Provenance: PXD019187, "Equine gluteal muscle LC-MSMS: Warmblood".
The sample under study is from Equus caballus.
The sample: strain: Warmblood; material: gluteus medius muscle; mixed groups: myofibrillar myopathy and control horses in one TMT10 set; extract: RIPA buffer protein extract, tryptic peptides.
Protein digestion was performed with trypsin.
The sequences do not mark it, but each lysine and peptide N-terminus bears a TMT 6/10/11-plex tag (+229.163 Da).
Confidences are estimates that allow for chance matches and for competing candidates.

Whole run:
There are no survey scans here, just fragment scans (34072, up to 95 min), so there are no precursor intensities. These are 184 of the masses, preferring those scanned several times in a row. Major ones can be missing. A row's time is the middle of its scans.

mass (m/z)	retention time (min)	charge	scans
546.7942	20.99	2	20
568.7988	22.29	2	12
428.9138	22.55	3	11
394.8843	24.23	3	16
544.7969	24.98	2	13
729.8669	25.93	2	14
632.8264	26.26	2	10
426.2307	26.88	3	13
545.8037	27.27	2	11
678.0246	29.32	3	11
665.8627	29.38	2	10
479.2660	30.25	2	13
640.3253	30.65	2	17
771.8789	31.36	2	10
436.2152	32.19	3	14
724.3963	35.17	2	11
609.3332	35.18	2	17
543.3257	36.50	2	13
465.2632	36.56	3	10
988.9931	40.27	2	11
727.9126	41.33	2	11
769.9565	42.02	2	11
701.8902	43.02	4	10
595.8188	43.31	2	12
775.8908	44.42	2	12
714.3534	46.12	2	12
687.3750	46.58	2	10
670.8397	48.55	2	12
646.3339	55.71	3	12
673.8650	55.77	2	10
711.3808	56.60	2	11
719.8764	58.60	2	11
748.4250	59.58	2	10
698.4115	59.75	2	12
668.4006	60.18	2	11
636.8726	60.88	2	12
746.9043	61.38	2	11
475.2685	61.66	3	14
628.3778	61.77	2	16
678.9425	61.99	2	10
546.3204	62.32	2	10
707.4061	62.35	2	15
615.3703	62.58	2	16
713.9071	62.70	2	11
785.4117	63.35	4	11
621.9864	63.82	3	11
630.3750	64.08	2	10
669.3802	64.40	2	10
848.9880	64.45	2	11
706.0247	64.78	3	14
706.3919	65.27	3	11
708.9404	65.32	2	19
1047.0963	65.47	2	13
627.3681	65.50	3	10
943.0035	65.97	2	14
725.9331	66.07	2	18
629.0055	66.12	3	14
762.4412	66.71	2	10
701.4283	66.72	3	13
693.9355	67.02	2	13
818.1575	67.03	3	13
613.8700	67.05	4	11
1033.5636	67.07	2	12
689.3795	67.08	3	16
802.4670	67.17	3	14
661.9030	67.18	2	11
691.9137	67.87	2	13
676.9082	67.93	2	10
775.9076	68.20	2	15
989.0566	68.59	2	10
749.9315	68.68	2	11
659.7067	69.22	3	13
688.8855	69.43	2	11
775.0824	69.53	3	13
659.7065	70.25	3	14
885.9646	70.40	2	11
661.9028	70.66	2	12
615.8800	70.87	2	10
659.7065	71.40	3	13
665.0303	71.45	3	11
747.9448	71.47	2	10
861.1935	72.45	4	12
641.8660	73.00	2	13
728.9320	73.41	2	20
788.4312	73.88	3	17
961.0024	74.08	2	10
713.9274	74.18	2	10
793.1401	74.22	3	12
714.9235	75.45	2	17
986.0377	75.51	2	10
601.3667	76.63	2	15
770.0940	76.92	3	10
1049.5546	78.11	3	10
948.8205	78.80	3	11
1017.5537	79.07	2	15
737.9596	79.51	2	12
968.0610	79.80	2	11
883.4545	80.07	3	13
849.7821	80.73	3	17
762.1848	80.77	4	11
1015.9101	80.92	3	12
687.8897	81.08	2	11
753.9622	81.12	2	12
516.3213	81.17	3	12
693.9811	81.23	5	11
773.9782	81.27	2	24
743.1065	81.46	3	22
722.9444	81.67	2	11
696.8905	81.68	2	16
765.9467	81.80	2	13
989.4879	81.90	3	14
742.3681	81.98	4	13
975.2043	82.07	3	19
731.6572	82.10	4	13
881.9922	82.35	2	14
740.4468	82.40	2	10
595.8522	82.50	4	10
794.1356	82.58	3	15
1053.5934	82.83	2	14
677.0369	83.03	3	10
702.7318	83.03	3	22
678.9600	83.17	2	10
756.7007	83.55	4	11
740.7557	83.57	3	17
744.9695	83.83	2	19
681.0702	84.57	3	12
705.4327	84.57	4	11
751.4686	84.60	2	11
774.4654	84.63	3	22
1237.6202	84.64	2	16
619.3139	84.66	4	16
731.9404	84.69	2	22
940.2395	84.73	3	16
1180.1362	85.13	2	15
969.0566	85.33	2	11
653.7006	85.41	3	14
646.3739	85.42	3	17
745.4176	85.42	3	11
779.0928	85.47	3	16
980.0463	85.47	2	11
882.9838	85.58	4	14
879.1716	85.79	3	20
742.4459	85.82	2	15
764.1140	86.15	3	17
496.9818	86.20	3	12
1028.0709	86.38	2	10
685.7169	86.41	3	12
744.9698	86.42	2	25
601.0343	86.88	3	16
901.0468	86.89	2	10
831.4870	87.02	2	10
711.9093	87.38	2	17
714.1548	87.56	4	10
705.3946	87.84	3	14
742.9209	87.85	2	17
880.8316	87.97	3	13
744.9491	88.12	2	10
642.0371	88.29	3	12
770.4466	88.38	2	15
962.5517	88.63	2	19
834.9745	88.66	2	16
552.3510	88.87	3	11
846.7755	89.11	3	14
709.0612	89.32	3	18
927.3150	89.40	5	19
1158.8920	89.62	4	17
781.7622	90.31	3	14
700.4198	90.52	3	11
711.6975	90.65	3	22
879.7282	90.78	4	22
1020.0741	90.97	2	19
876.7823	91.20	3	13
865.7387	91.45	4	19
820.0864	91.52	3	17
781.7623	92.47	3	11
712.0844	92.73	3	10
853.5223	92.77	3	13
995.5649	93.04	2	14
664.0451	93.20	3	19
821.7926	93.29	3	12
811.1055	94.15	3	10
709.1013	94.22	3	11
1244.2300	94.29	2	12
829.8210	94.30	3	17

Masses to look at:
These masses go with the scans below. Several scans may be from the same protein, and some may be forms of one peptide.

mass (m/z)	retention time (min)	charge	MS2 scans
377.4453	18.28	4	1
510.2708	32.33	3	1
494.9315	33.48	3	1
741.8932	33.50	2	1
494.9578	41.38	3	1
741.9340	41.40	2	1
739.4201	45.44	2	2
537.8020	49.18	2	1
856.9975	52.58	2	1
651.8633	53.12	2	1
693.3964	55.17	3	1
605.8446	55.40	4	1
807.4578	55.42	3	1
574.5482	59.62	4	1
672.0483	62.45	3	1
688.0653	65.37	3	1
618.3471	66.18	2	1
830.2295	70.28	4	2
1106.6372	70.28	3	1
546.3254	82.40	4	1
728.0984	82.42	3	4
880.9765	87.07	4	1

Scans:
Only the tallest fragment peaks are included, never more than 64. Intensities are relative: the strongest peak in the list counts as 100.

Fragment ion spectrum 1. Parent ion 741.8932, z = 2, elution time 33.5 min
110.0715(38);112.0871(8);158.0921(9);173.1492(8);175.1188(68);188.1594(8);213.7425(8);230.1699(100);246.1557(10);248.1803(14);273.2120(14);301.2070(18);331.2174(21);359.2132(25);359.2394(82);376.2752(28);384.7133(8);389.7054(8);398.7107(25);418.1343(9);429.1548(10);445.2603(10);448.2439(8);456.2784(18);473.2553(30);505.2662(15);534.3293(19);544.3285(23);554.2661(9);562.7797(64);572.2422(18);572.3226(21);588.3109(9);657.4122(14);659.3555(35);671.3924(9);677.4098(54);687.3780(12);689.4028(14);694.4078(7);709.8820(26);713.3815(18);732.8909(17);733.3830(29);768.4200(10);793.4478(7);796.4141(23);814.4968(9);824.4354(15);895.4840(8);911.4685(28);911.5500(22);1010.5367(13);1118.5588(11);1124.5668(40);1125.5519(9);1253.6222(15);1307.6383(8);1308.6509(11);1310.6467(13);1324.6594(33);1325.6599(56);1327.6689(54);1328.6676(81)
Marked peaks: y1 175.1188 | y2 246.1557 | y3 359.2394 | y5 588.3109 | y6 687.3780 | y7 824.4354 | y8 911.4685 | y9 1010.5367 | b1 359.2132 | b2 473.2553 | b3 572.3226 | b4 659.3555 | b5 796.4141 | b5²⁺ 398.7107 | b6 895.4840 | b6²⁺ 448.2439 | b7²⁺ 505.2662 | b8²⁺ 562.7797 | y1-NH3 158.0921 | b5-H2O²⁺ 389.7054 | b8-NH3²⁺ 554.2661 | a1 331.2174 | a2 445.2603 | a3 544.3285 | a5 768.4200 | p-H2O²⁺ 732.8909 | p-NH3²⁺ 733.3830 | imm. H 110.0715 | imm. R-NH3 112.0871 | tag ion 230.1699
Likeliest peptide: ENVSHVNDLAR
Match confidence: almost certain, 99%
Alternatives: none in contention
Protein: Dystrophin (DMD, A0A9L0RJK9)

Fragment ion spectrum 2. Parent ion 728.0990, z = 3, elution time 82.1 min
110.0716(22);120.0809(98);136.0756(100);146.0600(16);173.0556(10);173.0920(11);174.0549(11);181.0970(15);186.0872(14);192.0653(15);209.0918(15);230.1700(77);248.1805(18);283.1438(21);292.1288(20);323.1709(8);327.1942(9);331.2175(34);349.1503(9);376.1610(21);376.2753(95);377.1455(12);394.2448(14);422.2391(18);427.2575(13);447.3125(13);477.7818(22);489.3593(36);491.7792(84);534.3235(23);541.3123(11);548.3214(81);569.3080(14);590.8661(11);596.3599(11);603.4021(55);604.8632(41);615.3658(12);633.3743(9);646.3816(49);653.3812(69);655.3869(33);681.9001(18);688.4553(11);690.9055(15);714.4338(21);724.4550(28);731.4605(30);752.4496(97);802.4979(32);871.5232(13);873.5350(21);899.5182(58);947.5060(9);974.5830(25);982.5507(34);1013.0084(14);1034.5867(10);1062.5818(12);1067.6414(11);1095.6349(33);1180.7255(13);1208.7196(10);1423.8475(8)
Marked peaks: y1 376.2753 | y2 489.3593 | y3 603.4021 | y4 731.4605 | y5 802.4979 | y6 873.5350 | y7 974.5830 | b5²⁺ 427.2575 | b6 982.5507 | b6²⁺ 491.7792 | b7 1095.6349 | b7²⁺ 548.3214 | b8 1208.7196 | b8²⁺ 604.8632 | b9²⁺ 655.3869 | b10²⁺ 690.9055 | y4-NH3 714.4338 | b9-H2O²⁺ 646.3816 | b10-H2O²⁺ 681.9001 | a7 1067.6414 | a8 1180.7255 | internal TA 173.0920 | tag ion 230.1700
Likeliest peptide: RPQLEELITAAQNLK
Match confidence: almost certain, 99%
Alternatives: none in contention
Protein: Dystrophin (DMD, A0A9L0RJK9)

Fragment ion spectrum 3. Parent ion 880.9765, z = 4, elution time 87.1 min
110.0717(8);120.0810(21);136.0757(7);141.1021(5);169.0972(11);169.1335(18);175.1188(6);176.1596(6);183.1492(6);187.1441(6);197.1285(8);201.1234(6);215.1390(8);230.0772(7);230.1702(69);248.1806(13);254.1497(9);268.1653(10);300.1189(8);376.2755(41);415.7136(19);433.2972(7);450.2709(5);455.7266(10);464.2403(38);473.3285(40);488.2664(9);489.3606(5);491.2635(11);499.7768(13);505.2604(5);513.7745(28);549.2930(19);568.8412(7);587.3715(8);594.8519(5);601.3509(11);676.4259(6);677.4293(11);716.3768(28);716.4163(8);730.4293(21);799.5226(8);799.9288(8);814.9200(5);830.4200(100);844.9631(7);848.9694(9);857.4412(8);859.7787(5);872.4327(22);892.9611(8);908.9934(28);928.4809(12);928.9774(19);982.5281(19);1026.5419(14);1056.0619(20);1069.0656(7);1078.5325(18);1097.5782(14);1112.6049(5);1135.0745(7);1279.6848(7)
Marked peaks: y1 376.2755 | y2 473.3285 | y3 587.3715 | y4 716.4163 | y6²⁺ 594.8519 | y9²⁺ 730.4293 | y11²⁺ 844.9631 | y13²⁺ 908.9934 | y14²⁺ 982.5281 | y15²⁺ 1056.0619 | y16²⁺ 1112.6049 | b3 488.2664 | b4 601.3509 | b5 716.3768 | b6 830.4200 | b8 1026.5419 | b9 1097.5782 | b11-H2O 1279.6848 | internal PV-CO 169.1335 | internal TI-CO 187.1441 | internal PV 197.1285 | internal SL 201.1234 | internal TI 215.1390 | internal DN 230.0772 | internal PVA 268.1653 | imm. F 120.0810 | tag ion 230.1702
Likeliest peptide: GNSLDNPVAVTIFFGANDSALKDENPK
Match confidence: almost certain, 99%
Alternatives: none in contention
Protein: Isoamyl acetate-hydrolyzing esterase 1 homolog (IAH1, A0A9L0SME8)

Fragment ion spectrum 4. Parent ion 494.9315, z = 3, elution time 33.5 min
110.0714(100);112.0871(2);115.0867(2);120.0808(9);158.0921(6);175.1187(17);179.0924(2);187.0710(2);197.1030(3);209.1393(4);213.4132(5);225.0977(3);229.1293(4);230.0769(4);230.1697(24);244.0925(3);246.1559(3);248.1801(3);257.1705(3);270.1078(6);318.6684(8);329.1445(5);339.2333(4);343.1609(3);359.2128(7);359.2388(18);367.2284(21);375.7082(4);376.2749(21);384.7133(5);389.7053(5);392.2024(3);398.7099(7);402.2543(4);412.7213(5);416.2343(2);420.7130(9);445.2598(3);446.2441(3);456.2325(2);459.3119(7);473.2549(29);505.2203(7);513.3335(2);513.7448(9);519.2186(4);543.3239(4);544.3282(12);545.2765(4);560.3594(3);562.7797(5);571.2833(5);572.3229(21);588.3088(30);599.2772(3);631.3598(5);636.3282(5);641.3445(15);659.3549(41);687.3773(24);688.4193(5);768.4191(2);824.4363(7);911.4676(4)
Same neutral mass as scan 1, in a different charge state and at about the same time. Recurring here: scan 1's b8²⁺, y1, y2, y3, y5, y6, y7 and y8.
Marked peaks: y1 175.1187 | y2 246.1559 | y3 359.2388 | y5 588.3088 | y6 687.3773 | y7 824.4363 | y7²⁺ 412.7213 | y8 911.4676 | y8²⁺ 456.2325 | b1 359.2128 | b2 473.2549 | b3 572.3229 | b4 659.3549 | b5²⁺ 398.7099 | b8²⁺ 562.7797 | y1-NH3 158.0921 | y2-NH3 229.1293 | y5-NH3 571.2833 | b4-H2O 641.3445 | b5-H2O²⁺ 389.7053 | a2 445.2598 | a3 544.3282 | a4 631.3598 | internal SH-CO 197.1030 | internal SH 225.0977 | internal ND 230.0769 | internal VND 329.1445 | internal NDL 343.1609 | imm. H 110.0714 | imm. R-NH3 112.0871 | tag ion 230.1697
Likeliest peptide: ENVSHVNDLAR
Match confidence: almost certain, 99%
Alternatives: none in contention
Protein: Dystrophin (DMD, A0A9L0RJK9)

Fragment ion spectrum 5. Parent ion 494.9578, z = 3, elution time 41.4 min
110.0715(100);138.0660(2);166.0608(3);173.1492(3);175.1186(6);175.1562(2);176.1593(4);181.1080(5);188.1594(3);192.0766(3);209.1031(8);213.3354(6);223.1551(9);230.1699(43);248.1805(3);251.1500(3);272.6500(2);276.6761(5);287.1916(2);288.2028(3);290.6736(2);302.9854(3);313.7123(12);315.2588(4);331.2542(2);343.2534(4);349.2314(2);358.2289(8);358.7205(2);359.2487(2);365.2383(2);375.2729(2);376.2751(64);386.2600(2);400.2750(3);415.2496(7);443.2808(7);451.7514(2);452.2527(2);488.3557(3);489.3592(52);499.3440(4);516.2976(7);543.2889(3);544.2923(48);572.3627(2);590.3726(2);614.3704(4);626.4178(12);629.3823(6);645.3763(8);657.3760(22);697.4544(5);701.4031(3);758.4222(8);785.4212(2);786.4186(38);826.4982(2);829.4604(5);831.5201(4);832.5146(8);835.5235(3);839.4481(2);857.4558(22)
Marked peaks: y1 376.2751 | y2 489.3592 | y3 626.4178 | y3²⁺ 313.7123 | y4 697.4544 | y4²⁺ 349.2314 | y5 826.4982 | b1 358.2289 | b2 415.2496 | b3 544.2923 | b4 657.3760 | b5 786.4186 | b6 857.4558 | y1-NH3 359.2487 | b6-H2O 839.4481 | a3 516.2976 | a4 629.3823 | a5 758.4222 | a6 829.4604 | internal AH-CO 181.1080 | internal AH 209.1031 | internal HI-CO 223.1551 | internal HI 251.1500 | imm. H 110.0715 | tag ion 230.1699
Likeliest peptide: QGEIEAHIK
Match confidence: almost certain, 99%
Alternatives: none in contention
Protein: Dystrophin (DMD, A0A9L0RJK9)

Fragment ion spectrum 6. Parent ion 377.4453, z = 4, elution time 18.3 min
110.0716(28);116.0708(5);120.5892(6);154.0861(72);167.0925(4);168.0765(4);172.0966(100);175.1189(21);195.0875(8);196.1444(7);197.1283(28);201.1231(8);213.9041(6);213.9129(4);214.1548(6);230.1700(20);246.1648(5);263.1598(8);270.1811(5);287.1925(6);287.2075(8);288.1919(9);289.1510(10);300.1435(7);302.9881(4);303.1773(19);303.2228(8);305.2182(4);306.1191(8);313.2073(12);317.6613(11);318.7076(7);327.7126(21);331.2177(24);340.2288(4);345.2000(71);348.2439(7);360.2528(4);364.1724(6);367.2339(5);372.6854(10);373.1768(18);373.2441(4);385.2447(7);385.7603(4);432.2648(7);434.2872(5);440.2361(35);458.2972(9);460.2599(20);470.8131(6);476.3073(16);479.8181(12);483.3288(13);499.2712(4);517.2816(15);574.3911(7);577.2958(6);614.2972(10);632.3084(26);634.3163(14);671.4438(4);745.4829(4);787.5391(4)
Marked peaks: y1 175.1189 | y2 303.1773 | y3 440.2361 | y4 577.2958 | y4²⁺ 289.1510 | y5 634.3163 | y5²⁺ 317.6613 | b1 331.2177 | b2 460.2599 | b3 517.2816 | b4 632.3084 | y6-NH3²⁺ 373.1768 | b3-H2O 499.2712 | b4-H2O 614.2972 | a1 303.2228 | a2 432.2648 | imm. H 110.0716 | tag ion 230.1700
Likeliest peptide: TEGDLQGHHQR
Match confidence: almost certain, 99%
Alternatives: none in contention
Protein: Complex I intermediate-associated protein 30, mitochondrial (NDUFAF1, A0A9L0S654)

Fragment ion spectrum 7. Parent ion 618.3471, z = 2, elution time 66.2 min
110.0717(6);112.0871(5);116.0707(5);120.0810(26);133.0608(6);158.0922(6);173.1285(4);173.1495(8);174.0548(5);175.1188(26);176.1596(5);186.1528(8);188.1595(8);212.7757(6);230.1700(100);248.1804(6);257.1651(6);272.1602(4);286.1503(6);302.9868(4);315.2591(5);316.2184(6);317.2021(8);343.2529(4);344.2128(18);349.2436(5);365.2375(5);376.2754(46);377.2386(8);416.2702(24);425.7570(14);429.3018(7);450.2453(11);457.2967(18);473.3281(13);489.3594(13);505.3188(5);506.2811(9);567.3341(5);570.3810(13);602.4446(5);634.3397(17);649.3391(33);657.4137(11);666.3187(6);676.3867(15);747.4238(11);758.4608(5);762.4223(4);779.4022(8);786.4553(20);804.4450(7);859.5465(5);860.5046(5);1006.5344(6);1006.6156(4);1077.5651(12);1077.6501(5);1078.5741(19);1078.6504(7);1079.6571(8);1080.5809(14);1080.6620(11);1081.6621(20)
Marked peaks: y1 175.1188 | y3 450.2453 | y5 666.3187 | y6 779.4022 | b1 344.2128 | b2 457.2967 | b3 570.3810 | b4 657.4137 | b5 786.4553 | y1-NH3 158.0922 | y2-NH3 286.1503 | a1 316.2184 | a2 429.3018 | a5 758.4608 | imm. R-NH3 112.0871 | imm. F 120.0810 | tag ion 230.1700
Likeliest peptide: NILSEFQR
Match confidence: almost certain, 99%
Alternatives: none in contention
Protein: Dystrophin (DMD, A0A9L0RJK9)

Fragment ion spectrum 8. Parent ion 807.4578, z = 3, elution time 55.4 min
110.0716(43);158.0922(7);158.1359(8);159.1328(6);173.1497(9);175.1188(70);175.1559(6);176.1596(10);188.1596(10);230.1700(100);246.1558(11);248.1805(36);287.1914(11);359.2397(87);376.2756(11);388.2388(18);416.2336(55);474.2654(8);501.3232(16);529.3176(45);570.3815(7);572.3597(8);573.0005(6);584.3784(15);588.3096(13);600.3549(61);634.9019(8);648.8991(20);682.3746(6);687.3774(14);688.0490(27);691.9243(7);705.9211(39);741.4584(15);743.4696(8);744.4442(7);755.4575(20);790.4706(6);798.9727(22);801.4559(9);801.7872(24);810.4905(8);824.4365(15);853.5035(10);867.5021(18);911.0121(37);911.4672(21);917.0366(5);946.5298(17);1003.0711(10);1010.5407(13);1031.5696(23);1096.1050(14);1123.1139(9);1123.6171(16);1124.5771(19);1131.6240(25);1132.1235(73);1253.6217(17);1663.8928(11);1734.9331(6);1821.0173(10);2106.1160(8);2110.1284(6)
Compared with scan 4, this peptide measures about 937.58 Da heavier. Recurring here: scan 4's y1, y2, y3, y5, y6, y7 and y8. Shifted by that mass, divided by the ion's charge: that scan's b5²⁺ to 867.5021 (b12²⁺ here), b8²⁺ to 1031.5696 (b15²⁺ here).
Marked peaks: y1 175.1188 | y2 246.1558 | y3 359.2397 | y4 474.2654 | y5 588.3096 | y6 687.3774 | y7 824.4365 | y8 911.4672 | y9 1010.5407 | y10 1124.5771 | y11 1253.6217 | y14 1821.0173 | y14²⁺ 911.0121 | y15²⁺ 946.5298 | y16²⁺ 1003.0711 | b1 287.1914 | b2 416.2336 | b3 529.3176 | b4 600.3549 | b6 810.4905 | b7²⁺ 584.3784 | b8²⁺ 648.8991 | b9²⁺ 705.9211 | b10²⁺ 755.4575 | b11²⁺ 798.9727 | b12²⁺ 867.5021 | b13²⁺ 917.0366 | b15²⁺ 1031.5696 | y1-NH3 158.0922 | a2 388.2388 | a3 501.3232 | a4 572.3597 | p-H2O³⁺ 801.4559 | p-NH3³⁺ 801.7872 | imm. H 110.0716 | tag ion 230.1700
Likeliest peptide: GEIAPLKENVSHVNDLAR
Match confidence: almost certain, 99%
Alternatives: none in contention
Protein: Dystrophin (DMD, A0A9L0RJK9)

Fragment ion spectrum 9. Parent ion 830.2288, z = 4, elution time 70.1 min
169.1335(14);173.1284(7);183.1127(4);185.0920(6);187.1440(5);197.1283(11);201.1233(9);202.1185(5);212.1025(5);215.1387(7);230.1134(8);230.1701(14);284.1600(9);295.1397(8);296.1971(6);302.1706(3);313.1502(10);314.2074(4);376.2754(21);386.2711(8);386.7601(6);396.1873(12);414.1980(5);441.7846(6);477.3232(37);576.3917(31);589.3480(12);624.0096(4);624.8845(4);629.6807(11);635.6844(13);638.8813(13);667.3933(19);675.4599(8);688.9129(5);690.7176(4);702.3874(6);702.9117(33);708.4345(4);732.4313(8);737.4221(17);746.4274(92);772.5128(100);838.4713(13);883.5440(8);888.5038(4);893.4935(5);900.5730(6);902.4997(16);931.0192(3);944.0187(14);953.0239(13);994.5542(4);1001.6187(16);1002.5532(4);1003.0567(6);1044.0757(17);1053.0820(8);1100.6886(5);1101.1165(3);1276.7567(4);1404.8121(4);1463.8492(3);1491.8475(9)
Marked peaks: y1 376.2754 | y2 477.3232 | y3 576.3917 | y4 675.4599 | y5 772.5128 | y5²⁺ 386.7601 | y6 900.5730 | y7 1001.6187 | y8 1100.6886 | b1 386.2711 | b5 708.4345 | b10²⁺ 589.3480 | b11 1276.7567 | b11²⁺ 638.8813 | b12²⁺ 667.3933 | b13 1404.8121 | b13²⁺ 702.9117 | b14 1491.8475 | b14²⁺ 746.4274 | b16²⁺ 838.4713 | b17²⁺ 902.4997 | b18²⁺ 953.0239 | b19²⁺ 1002.5532 | b20²⁺ 1053.0820 | y6-NH3 883.5440 | y6-H2O²⁺ 441.7846 | b14-H2O²⁺ 737.4221 | b17-H2O²⁺ 893.4935 | b18-H2O²⁺ 944.0187 | b20-H2O²⁺ 1044.0757 | b21-NH3²⁺ 1101.1165 | a14 1463.8492 | internal PV-CO 169.1335 | internal TV-CO 173.1284 | internal TV-H2O 183.1127 | internal SP 185.0920 | internal LT-CO 187.1440 | internal PV 197.1283 | internal TV 201.1233 | internal QT-CO 202.1185 | internal QT-H2O 212.1025 | internal LT 215.1387 | internal QT 230.1134 | internal TTV-H2O 284.1600 | internal PSQ-H2O 295.1397 | internal PVV 296.1971 | internal TTV 302.1706 | internal PSQ 313.1502 | internal VTL 314.2074 | internal PSQT 414.1980 | tag ion 230.1701 | b19²⁺ iso1 1003.0567
Likeliest peptide: RPGPAPGLTTVGASPSQTVTLVTQPVVTK
Match confidence: almost certain, 99%
Alternatives: none in contention
Protein: Dystrophin (DMD, A0A9L0RJK9)

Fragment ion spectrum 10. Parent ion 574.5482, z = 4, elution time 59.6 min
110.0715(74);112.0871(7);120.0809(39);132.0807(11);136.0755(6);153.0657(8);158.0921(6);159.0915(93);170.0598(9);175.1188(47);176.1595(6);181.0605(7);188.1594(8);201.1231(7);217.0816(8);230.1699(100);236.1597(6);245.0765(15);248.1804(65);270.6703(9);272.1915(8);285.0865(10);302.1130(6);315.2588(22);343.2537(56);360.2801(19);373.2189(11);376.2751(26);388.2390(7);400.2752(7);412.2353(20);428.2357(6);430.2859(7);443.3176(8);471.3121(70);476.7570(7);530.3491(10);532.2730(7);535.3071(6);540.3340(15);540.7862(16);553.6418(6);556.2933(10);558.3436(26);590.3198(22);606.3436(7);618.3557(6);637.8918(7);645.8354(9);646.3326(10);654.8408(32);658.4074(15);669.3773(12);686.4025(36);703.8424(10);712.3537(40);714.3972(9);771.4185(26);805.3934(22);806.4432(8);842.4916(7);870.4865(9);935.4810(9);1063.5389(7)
Marked peaks: y1 175.1188 | y6²⁺ 412.2353 | y7²⁺ 476.7570 | y8²⁺ 540.7862 | y9²⁺ 590.3198 | y10²⁺ 654.8408 | y11²⁺ 712.3537 | b1 343.2537 | b2 471.3121 | b3 558.3436 | b4 686.4025 | b11²⁺ 805.3934 | y1-NH3 158.0921 | y3-NH3 428.2357 | y4-NH3 556.2933 | y6-NH3 806.4432 | y7-NH3 935.4810 | y8-NH3 1063.5389 | y8-NH3²⁺ 532.2730 | y10-H2O²⁺ 645.8354 | y10-NH3²⁺ 646.3326 | y11-NH3²⁺ 703.8424 | b3-H2O 540.3340 | b4-NH3 669.3773 | a1 315.2588 | a2 443.3176 | a3 530.3491 | a4 658.4074 | internal DE-CO 217.0816 | internal DE 245.0765 | internal WD 302.1130 | imm. H 110.0715 | imm. R-NH3 112.0871 | imm. W 159.0915 | tag ion 230.1699
Likeliest peptide: IQSQWDEVQEHLQNRR
Match confidence: almost certain, 99%
Alternatives: none in contention
Protein: Dystrophin (DMD, A0A9L0RJK9)

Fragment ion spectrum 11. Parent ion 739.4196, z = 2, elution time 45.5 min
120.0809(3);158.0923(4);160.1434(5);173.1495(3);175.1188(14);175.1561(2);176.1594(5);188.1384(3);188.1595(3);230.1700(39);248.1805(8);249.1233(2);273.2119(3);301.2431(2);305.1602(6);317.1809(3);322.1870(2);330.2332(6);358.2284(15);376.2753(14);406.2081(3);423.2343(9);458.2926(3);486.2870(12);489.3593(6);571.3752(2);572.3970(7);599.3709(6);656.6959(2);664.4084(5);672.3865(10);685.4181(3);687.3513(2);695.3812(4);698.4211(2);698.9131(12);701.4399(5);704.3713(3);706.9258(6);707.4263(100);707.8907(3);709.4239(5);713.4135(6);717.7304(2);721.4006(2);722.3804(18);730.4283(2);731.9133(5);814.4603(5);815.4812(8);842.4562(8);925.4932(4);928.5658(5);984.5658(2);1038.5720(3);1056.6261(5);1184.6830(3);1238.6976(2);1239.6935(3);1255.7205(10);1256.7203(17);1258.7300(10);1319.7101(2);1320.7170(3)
Marked peaks: y1 376.2753 | y2 489.3593 | b1 358.2284 | b2 486.2870 | b3 599.3709 | b4 713.4135 | b5 842.4562 | y3-CH4SO 572.3970 | y4-CH4SO 701.4399 | y5-CH4SO 815.4812 | y6-CH4SO 928.5658 | y7-CH4SO 1056.6261 | b6-CH4SO 925.4932 | b7-CH4SO 1038.5720 | a1 330.2332 | a2 458.2926 | a3 571.3752 | a4 685.4181 | a5 814.4603 | p-CH4SO²⁺ 707.4263 | tag ion 230.1700
Likeliest peptide: QQLNEM[Oxidation]LK
Match confidence: almost certain, 99%
Alternatives: none in contention
Protein: Dystrophin (DMD, A0A9L0RJK9)

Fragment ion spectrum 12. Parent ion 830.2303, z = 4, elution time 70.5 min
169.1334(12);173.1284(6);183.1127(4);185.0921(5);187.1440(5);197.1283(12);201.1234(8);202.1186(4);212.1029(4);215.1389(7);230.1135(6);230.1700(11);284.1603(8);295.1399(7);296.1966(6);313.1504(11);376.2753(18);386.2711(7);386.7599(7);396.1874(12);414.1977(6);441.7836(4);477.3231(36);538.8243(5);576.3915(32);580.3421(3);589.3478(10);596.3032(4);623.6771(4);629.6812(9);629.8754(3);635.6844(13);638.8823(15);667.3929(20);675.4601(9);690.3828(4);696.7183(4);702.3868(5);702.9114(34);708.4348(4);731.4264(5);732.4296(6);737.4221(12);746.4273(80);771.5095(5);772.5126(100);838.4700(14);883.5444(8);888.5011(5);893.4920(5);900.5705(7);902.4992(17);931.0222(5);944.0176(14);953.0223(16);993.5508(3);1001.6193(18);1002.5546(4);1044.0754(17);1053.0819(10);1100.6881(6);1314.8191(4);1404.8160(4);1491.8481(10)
Same precursor as scan 9 and at about the same time. The peaks in common include that scan's y2, y3, y4, y5, y5²⁺, y6, y7 and y8.
Marked peaks: y1 376.2753 | y2 477.3231 | y3 576.3915 | y4 675.4601 | y5 772.5126 | y5²⁺ 386.7599 | y6 900.5705 | y7 1001.6193 | y8 1100.6881 | y10 1314.8191 | b1 386.2711 | b5 708.4348 | b9²⁺ 538.8243 | b10²⁺ 589.3478 | b11²⁺ 638.8823 | b12²⁺ 667.3929 | b13 1404.8160 | b13²⁺ 702.9114 | b14 1491.8481 | b14²⁺ 746.4273 | b16²⁺ 838.4700 | b17²⁺ 902.4992 | b18²⁺ 953.0223 | b19²⁺ 1002.5546 | b20²⁺ 1053.0819 | y6-NH3 883.5444 | y6-H2O²⁺ 441.7836 | b10-H2O²⁺ 580.3421 | b11-H2O²⁺ 629.8754 | b14-H2O²⁺ 737.4221 | b17-H2O²⁺ 893.4920 | b18-H2O²⁺ 944.0176 | b19-H2O²⁺ 993.5508 | b20-H2O²⁺ 1044.0754 | internal PV-CO 169.1334 | internal TV-CO 173.1284 | internal TV-H2O 183.1127 | internal SP 185.0921 | internal LT-CO 187.1440 | internal PV 197.1283 | internal TV 201.1234 | internal QT-CO 202.1186 | internal QT-H2O 212.1029 | internal LT 215.1389 | internal QT 230.1135 | internal PSQ-H2O 295.1399 | internal PVV 296.1966 | internal PSQ 313.1504 | internal PSQT 414.1977 | tag ion 230.1700
Likeliest peptide: RPGPAPGLTTVGASPSQTVTLVTQPVVTK
Match confidence: almost certain, 99%
Alternatives: none in contention
Protein: Dystrophin (DMD, A0A9L0RJK9)

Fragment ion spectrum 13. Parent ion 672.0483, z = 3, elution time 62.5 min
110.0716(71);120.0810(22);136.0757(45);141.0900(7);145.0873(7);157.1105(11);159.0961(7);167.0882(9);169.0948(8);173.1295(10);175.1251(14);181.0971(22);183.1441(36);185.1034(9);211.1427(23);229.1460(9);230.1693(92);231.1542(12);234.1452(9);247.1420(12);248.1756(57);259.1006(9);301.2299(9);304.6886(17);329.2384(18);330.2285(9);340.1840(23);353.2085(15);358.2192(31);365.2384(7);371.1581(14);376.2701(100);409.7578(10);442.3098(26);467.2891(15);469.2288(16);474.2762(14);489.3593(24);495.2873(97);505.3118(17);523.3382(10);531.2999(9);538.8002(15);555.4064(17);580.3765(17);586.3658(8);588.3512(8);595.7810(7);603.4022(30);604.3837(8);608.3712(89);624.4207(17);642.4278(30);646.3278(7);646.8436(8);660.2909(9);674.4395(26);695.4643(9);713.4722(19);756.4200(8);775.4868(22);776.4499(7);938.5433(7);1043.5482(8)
Marked peaks: y2 489.3593 | y3 603.4022 | y4 674.4395 | y5 775.4868 | y6 938.5433 | b2 495.2873 | b3 608.3712 | b3²⁺ 304.6886 | b5²⁺ 409.7578 | b6²⁺ 474.2762 | b7²⁺ 538.8002 | y9-NH3²⁺ 646.8436 | a2 467.2891 | a3 580.3765 | internal IP 211.1427 | internal PLE 340.1840 | internal PLEE 469.2288 | imm. H 110.0716 | imm. Y 136.0757 | tag ion 230.1693
Likeliest peptide: QHIPLEEYTANLK
Match confidence: almost certain, 99%
Alternatives: none in contention
Protein: Isoamyl acetate-hydrolyzing esterase 1 homolog (IAH1, A0A9L0SME8)

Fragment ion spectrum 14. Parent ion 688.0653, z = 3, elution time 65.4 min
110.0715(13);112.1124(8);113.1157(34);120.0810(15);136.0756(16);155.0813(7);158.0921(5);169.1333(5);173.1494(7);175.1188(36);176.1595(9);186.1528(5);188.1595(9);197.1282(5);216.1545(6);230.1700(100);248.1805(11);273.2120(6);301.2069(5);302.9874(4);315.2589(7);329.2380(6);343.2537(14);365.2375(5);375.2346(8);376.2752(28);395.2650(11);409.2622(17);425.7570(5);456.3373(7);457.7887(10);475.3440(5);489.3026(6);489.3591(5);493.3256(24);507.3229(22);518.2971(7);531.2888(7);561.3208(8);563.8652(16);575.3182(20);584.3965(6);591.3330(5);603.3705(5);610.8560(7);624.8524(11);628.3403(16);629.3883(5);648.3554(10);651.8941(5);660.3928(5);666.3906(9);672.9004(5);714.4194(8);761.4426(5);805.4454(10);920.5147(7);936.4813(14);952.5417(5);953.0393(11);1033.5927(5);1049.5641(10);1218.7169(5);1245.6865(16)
Marked peaks: y1 175.1188 | y3 375.2346 | y7 805.4454 | y8 936.4813 | y9 1049.5641 | y11 1245.6865 | b3²⁺ 409.2622 | b4²⁺ 457.7887 | b5²⁺ 507.3229 | b6²⁺ 563.8652 | b7²⁺ 629.3883 | b8²⁺ 672.9004 | y1-NH3 158.0921 | b9-H2O²⁺ 714.4194 | tag ion 230.1700
Likeliest peptide: TKEPVIMSTLETVR
Match confidence: almost certain, 99%
Alternatives: none in contention
Protein: Dystrophin (DMD, A0A9L0RJK9)

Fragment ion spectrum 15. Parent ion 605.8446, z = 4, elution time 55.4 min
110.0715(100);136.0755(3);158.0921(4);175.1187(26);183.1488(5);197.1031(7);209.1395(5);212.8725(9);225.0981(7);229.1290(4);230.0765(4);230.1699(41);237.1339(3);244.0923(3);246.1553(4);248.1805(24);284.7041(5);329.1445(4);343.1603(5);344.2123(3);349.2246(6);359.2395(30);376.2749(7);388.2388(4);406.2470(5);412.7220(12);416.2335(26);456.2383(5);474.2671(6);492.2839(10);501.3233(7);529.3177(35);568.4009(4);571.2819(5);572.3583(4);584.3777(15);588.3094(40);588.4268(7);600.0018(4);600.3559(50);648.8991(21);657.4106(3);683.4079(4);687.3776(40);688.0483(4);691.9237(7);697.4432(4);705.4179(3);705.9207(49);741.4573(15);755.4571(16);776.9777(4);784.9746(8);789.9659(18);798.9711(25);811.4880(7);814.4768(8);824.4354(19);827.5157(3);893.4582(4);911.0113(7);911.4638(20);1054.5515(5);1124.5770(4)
The same neutral mass as scan 8, at another charge and at about the same time. Recurring here: scan 8's y3, y4, y5, y6, y7, y8, y10 and y14²⁺.
Marked peaks: y1 175.1187 | y2 246.1553 | y3 359.2395 | y4 474.2671 | y5 588.3094 | y6 687.3776 | y7 824.4354 | y7²⁺ 412.7220 | y8 911.4638 | y8²⁺ 456.2383 | y10 1124.5770 | y14²⁺ 911.0113 | b2 416.2335 | b3 529.3177 | b4 600.3559 | b7²⁺ 584.3777 | b8²⁺ 648.8991 | b9²⁺ 705.9207 | b10²⁺ 755.4571 | b11²⁺ 798.9711 | b15³⁺ 688.0483 | y1-NH3 158.0921 | y2-NH3 229.1290 | y5-NH3 571.2819 | y8-H2O 893.4582 | b11-H2O²⁺ 789.9659 | a2 388.2388 | a3 501.3233 | a4 572.3583 | internal SH-CO 197.1031 | internal HV-CO 209.1395 | internal SH 225.0981 | internal ND 230.0765 | internal HV 237.1339 | internal EN 244.0923 | internal VND 329.1445 | internal ENV 343.1603 | internal PLK 568.4009 | internal PLKE 697.4432 | internal PLKEN 811.4880 | imm. H 110.0715 | tag ion 230.1699
Likeliest peptide: GEIAPLKENVSHVNDLAR
Match confidence: almost certain, 99%
Alternatives: none in contention
Protein: Dystrophin (DMD, A0A9L0RJK9)

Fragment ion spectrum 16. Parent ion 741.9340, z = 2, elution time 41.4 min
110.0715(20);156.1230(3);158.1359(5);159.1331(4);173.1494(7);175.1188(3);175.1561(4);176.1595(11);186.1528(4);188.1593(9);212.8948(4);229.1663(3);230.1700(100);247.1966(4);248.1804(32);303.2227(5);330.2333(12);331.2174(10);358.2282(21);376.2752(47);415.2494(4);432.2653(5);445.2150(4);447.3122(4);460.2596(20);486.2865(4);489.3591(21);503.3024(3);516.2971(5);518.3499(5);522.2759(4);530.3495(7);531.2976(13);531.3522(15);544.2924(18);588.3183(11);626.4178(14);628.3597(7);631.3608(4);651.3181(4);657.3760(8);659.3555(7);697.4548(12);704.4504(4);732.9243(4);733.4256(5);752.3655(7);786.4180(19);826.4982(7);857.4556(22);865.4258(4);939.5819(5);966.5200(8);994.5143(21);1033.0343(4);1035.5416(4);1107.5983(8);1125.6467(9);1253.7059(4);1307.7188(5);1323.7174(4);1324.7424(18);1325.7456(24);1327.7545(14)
Same neutral mass as scan 5, in a different charge state and at about the same time. Shared peaks include scan 5's b4, b5, b6, y1, y2, y3, y4 and y5.
Marked peaks: y1 376.2752 | y2 489.3591 | y3 626.4178 | y4 697.4548 | y5 826.4982 | y6 939.5819 | y8 1125.6467 | b1 358.2282 | b2 415.2494 | b3 544.2924 | b4 657.3760 | b5 786.4180 | b6 857.4556 | b7 994.5143 | b8 1107.5983 | a1 330.2333 | a3 516.2971 | a7 966.5200 | p-H2O²⁺ 732.9243 | p-NH3²⁺ 733.4256 | imm. H 110.0715 | tag ion 230.1700
Likeliest peptide: QGEIEAHIK
Match confidence: almost certain, 99%
Alternatives: none in contention
Protein: Dystrophin (DMD, A0A9L0RJK9)

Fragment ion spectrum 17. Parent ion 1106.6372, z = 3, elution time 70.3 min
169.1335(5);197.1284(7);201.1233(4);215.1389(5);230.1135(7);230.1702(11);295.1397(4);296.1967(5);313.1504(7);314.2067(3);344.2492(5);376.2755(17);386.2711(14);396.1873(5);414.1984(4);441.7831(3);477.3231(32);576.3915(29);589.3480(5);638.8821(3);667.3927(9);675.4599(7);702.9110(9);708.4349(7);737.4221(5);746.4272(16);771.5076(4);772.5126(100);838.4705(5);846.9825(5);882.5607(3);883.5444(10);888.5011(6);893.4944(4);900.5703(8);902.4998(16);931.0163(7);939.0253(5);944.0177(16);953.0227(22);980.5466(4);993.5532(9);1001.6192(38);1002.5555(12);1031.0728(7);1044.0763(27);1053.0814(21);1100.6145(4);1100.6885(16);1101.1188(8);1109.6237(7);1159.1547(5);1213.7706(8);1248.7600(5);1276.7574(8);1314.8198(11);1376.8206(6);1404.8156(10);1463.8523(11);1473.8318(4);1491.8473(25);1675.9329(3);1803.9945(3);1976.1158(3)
Same neutral mass as scan 12, in a different charge state and at about the same time. Shared peaks include scan 12's y2, y3, y4, y5, y6, y7, y8 and y10.
Marked peaks: y1 376.2755 | y2 477.3231 | y3 576.3915 | y4 675.4599 | y5 772.5126 | y6 900.5703 | y7 1001.6192 | y8 1100.6885 | y9 1213.7706 | y10 1314.8198 | b1 386.2711 | b5 708.4349 | b10²⁺ 589.3480 | b11 1276.7574 | b11²⁺ 638.8821 | b12²⁺ 667.3927 | b13 1404.8156 | b13²⁺ 702.9110 | b14 1491.8473 | b14²⁺ 746.4272 | b16 1675.9329 | b16²⁺ 838.4705 | b17 1803.9945 | b17²⁺ 902.4998 | b18²⁺ 953.0227 | b19²⁺ 1002.5555 | b20²⁺ 1053.0814 | b21²⁺ 1109.6237 | b22²⁺ 1159.1547 | y6-H2O 882.5607 | y6-NH3 883.5444 | y6-H2O²⁺ 441.7831 | b14-H2O 1473.8318 | b14-H2O²⁺ 737.4221 | b17-H2O²⁺ 893.4944 | b18-H2O²⁺ 944.0177 | b19-H2O²⁺ 993.5532 | b20-H2O²⁺ 1044.0763 | b21-H2O²⁺ 1100.6145 | b21-NH3²⁺ 1101.1188 | a11 1248.7600 | a13 1376.8206 | a14 1463.8523 | internal PV-CO 169.1335 | internal PV 197.1284 | internal TV 201.1233 | internal LT 215.1389 | internal QT 230.1135 | internal PSQ-H2O 295.1397 | internal PVV 296.1967 | internal PSQ 313.1504 | internal VTL 314.2067 | internal PSQT 414.1984 | tag ion 230.1702
Likeliest peptide: RPGPAPGLTTVGASPSQTVTLVTQPVVTK
Match confidence: almost certain, 99%
Alternatives: none in contention
Protein: Dystrophin (DMD, A0A9L0RJK9)

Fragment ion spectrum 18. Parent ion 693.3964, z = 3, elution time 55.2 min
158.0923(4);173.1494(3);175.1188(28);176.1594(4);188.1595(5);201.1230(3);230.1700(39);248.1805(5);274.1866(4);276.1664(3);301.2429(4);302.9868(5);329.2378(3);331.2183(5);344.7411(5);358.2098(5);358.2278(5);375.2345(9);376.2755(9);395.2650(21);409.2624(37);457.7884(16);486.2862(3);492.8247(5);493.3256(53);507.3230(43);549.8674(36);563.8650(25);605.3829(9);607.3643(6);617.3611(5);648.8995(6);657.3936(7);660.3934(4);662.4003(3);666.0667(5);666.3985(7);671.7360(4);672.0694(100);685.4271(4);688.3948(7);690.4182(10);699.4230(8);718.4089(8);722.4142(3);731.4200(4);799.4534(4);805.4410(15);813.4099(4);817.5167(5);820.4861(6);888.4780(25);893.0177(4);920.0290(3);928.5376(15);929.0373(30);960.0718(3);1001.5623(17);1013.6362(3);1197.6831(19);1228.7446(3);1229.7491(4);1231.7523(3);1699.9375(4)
Compared with scan 14, this peptide measures about 15.99 Da heavier. Shared peaks include that scan's b3²⁺, b4²⁺, b5²⁺, b6²⁺, y1, y3 and y7.
Marked peaks: y1 175.1188 | y2 274.1866 | y3 375.2345 | y5 617.3611 | y6 718.4089 | y7 805.4410 | b1 331.2183 | b2²⁺ 344.7411 | b3 817.5167 | b3²⁺ 409.2624 | b4²⁺ 457.7884 | b5 1013.6362 | b5²⁺ 507.3230 | b6²⁺ 563.8650 | b9²⁺ 731.4200 | y1-NH3 158.0923 | y3-NH3 358.2098 | y8-CH4SO 888.4780 | y9-CH4SO 1001.5623 | y11-CH4SO 1197.6831 | b9-H2O²⁺ 722.4142 | p-CH4SO³⁺ 672.0694 | tag ion 230.1700
Likeliest peptide: TKEPVIM[Oxidation]STLETVR
Match confidence: almost certain, 99%
Alternatives: none in contention
Protein: Dystrophin (DMD, A0A9L0RJK9)

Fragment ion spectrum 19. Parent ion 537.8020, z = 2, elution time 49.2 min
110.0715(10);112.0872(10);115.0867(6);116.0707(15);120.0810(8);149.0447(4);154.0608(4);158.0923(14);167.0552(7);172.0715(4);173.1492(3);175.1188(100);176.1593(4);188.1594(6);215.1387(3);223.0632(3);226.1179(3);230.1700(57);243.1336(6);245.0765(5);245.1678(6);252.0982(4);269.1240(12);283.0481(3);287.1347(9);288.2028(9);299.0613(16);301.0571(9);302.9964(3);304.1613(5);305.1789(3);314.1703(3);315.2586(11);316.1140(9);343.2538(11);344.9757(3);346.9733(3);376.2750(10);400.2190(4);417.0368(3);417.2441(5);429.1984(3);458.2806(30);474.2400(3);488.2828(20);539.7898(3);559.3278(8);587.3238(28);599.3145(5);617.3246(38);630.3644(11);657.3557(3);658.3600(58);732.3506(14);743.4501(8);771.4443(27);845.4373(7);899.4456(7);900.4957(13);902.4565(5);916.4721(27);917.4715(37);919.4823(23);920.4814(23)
Marked peaks: y1 175.1188 | y2 304.1613 | y3 417.2441 | y4 488.2828 | y5 617.3246 | y6 732.3506 | b1 343.2538 | b2 458.2806 | b3 587.3238 | b4 658.3600 | b5 771.4443 | y1-NH3 158.0923 | y2-NH3 287.1347 | y3-NH3 400.2190 | y5-H2O 599.3145 | a1 315.2586 | a3 559.3278 | a4 630.3644 | a5 743.4501 | internal LE-CO 215.1387 | internal LE 243.1336 | internal DE 245.0765 | internal EAL 314.1703 | internal DEA 316.1140 | internal DEAL 429.1984 | imm. R-NH3 112.0872 | tag ion 230.1700
Likeliest peptide: IDEALER
Match confidence: almost certain, 99%
Alternatives: none in contention
Protein: Dystrophin (DMD, A0A9L0RJK9)

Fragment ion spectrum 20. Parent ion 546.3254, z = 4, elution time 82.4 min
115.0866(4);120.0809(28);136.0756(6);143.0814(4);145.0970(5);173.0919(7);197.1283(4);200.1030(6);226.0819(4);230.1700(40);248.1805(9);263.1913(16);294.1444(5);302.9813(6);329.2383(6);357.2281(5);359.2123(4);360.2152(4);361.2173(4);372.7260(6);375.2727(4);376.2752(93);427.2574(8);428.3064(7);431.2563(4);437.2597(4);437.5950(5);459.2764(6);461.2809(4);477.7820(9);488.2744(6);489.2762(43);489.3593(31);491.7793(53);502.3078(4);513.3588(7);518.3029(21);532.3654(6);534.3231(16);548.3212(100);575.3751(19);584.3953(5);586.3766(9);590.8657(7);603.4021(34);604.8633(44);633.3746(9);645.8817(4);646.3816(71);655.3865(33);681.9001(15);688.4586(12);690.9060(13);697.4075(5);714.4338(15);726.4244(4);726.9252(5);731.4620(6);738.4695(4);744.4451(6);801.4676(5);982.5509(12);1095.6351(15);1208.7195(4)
Same neutral mass as scan 2, at another charge and at about the same time. The peaks in common include that scan's b8, b8²⁺, b9²⁺, b10²⁺, y1, y2, y3 and y4.
Marked peaks: y1 376.2752 | y2 489.3593 | y3 603.4021 | y4 731.4620 | b5²⁺ 427.2574 | b6 982.5509 | b6²⁺ 491.7793 | b7 1095.6351 | b7²⁺ 548.3212 | b8 1208.7195 | b8²⁺ 604.8633 | b9²⁺ 655.3865 | b10²⁺ 690.9060 | b11²⁺ 726.4244 | y3-NH3 586.3766 | y4-NH3 714.4338 | b9-H2O²⁺ 646.3816 | b10-H2O²⁺ 681.9001 | internal AA-CO 115.0866 | internal AA 143.0814 | internal TA-CO 145.0970 | internal TA 173.0919 | internal AQ 200.1030 | tag ion 230.1700 | b11²⁺ iso1 726.9252
Likeliest peptide: RPQLEELITAAQNLK
Match confidence: almost certain, 99%
Alternatives: none in contention
Protein: Dystrophin (DMD, A0A9L0RJK9)

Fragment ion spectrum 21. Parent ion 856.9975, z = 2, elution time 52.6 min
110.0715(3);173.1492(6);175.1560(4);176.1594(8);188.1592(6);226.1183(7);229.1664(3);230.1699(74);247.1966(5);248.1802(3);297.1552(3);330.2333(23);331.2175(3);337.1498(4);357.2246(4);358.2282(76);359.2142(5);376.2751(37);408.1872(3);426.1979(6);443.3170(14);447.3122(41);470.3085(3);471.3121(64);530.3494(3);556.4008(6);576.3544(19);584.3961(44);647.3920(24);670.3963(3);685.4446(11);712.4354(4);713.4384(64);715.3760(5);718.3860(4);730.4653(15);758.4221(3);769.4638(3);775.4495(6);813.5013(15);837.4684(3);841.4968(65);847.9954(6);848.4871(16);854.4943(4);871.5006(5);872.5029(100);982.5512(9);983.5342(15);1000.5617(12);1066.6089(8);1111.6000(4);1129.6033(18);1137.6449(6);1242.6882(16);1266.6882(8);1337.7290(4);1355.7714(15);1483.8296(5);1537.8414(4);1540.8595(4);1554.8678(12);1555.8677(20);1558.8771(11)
Marked peaks: y1 376.2751 | y2 447.3122 | y3 576.3544 | y4 647.3920 | y5 775.4495 | y6 872.5029 | y7 1000.5617 | y8 1129.6033 | y9 1242.6882 | y10 1355.7714 | b1 358.2282 | b2 471.3121 | b3 584.3961 | b4 713.4384 | b5 841.4968 | b7 1066.6089 | b8 1137.6449 | b9 1266.6882 | b10 1337.7290 | y5-NH3 758.4221 | y6-H2O 854.4943 | y7-H2O 982.5512 | y7-NH3 983.5342 | y8-H2O 1111.6000 | a1 330.2333 | a2 443.3170 | a3 556.4008 | a4 685.4446 | a5 813.5013 | p-H2O²⁺ 847.9954 | p-NH3²⁺ 848.4871 | internal QP 226.1183 | internal PQA 297.1552 | internal PQAE 426.1979 | tag ion 230.1699
Likeliest peptide: QLLEQPQAEAK
Match confidence: almost certain, 99%
Alternatives: none in contention
Protein: Dystrophin (DMD, A0A9L0RJK9)

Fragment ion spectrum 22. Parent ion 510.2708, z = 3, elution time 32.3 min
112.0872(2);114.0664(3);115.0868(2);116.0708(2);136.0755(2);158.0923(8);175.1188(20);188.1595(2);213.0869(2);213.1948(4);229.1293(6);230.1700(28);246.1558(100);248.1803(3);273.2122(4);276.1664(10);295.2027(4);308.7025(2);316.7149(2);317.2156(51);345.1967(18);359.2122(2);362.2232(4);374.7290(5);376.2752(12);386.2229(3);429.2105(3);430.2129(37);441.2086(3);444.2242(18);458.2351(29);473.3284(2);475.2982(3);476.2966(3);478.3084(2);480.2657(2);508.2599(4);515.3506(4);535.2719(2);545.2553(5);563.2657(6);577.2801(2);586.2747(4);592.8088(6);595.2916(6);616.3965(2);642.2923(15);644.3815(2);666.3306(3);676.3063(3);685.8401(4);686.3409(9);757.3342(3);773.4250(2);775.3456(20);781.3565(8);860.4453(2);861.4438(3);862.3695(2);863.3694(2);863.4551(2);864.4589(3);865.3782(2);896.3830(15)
Marked peaks: y1 376.2752 | y3²⁺ 317.2156 | y4²⁺ 374.7290 | y8²⁺ 592.8088 | b1 345.1967 | b2 508.2599 | b3 595.2916 | b4 666.3306 | b5 781.3565 | b6 896.3830 | y2-NH3 515.3506 | y3-NH3 616.3965 | y3-NH3²⁺ 308.7025 | a2 480.2657 | imm. R-NH3 112.0872 | imm. Y 136.0755 | tag ion 230.1700
Likeliest peptide: DYSADDTRK
Match confidence: almost certain, 99%
Alternatives: none in contention
Protein: Dystrophin (DMD, A0A9L0RJK9)

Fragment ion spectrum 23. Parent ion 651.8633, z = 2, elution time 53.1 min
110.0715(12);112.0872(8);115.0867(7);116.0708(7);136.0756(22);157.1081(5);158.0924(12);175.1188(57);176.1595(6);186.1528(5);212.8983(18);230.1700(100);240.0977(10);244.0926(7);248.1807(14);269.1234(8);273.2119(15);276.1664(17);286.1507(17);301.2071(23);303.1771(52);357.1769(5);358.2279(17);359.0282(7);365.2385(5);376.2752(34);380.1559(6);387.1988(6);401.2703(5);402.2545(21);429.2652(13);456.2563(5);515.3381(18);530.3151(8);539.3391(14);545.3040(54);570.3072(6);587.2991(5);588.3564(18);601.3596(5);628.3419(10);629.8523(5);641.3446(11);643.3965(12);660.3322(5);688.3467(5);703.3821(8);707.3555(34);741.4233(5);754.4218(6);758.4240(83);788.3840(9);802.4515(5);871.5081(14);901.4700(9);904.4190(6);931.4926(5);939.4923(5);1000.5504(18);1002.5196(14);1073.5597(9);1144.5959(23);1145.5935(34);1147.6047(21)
Marked peaks: y1 175.1188 | y2 303.1771 | y4 545.3040 | y5 660.3322 | y6 788.3840 | y7 901.4700 | y8 1002.5196 | b1 301.2071 | b2 402.2545 | b3 515.3381 | b4 643.3965 | b5 758.4240 | b6 871.5081 | b7 1000.5504 | y1-H2O 157.1081 | y1-NH3 158.0924 | y2-NH3 286.1507 | a1 273.2119 | internal QD 244.0926 | internal LQD 357.1769 | imm. R-NH3 112.0872 | tag ion 230.1700
Likeliest peptide: ATLQDLEQR
Match confidence: almost certain, 99%
Alternatives: none in contention
Protein: Dystrophin (DMD, A0A9L0RJK9)

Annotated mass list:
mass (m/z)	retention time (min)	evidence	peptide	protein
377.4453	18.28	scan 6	TEGDLQGHHQR	NDUFAF1
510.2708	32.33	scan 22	DYSADDTRK	DMD
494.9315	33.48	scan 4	ENVSHVNDLAR	DMD
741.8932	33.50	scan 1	ENVSHVNDLAR	DMD
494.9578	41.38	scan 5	QGEIEAHIK	DMD
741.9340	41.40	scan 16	QGEIEAHIK	DMD
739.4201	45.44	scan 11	QQLNEM[Oxidation]LK	DMD
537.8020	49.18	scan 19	IDEALER	DMD
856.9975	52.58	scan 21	QLLEQPQAEAK	DMD
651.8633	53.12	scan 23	ATLQDLEQR	DMD
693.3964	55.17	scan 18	TKEPVIM[Oxidation]STLETVR	DMD
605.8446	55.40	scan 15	GEIAPLKENVSHVNDLAR	DMD
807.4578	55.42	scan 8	GEIAPLKENVSHVNDLAR	DMD
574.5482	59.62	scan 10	IQSQWDEVQEHLQNRR	DMD
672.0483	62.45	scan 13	QHIPLEEYTANLK	IAH1
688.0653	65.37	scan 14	TKEPVIMSTLETVR	DMD
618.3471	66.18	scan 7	NILSEFQR	DMD
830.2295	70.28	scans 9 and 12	RPGPAPGLTTVGASPSQTVTLVTQPVVTK	DMD
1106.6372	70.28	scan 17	RPGPAPGLTTVGASPSQTVTLVTQPVVTK	DMD
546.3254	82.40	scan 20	RPQLEELITAAQNLK	DMD
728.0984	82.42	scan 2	RPQLEELITAAQNLK	DMD
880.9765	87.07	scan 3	GNSLDNPVAVTIFFGANDSALKDENPK	IAH1

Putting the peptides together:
- Scans 1, 2, 4, 5, 7, 8, 9, 10, 11, 12, 14, 15, 16, 17, 18, 19, 20, 21, 22 and 23: 13 peptides of Dystrophin (DMD, A0A9L0RJK9). These scans cover residues 2353-2360, 2455-2463, 2559-2587, 2650-2673, 2692-2715, 2785-2793, 2992-3005, 3064-3070, 3118-3135 and 3730-3740 of its 3820 residues.
- Scans 3 and 13: 2 peptides of Isoamyl acetate-hydrolyzing esterase 1 homolog (IAH1, A0A9L0SME8). These scans cover residues 74-113 of its 250 residues.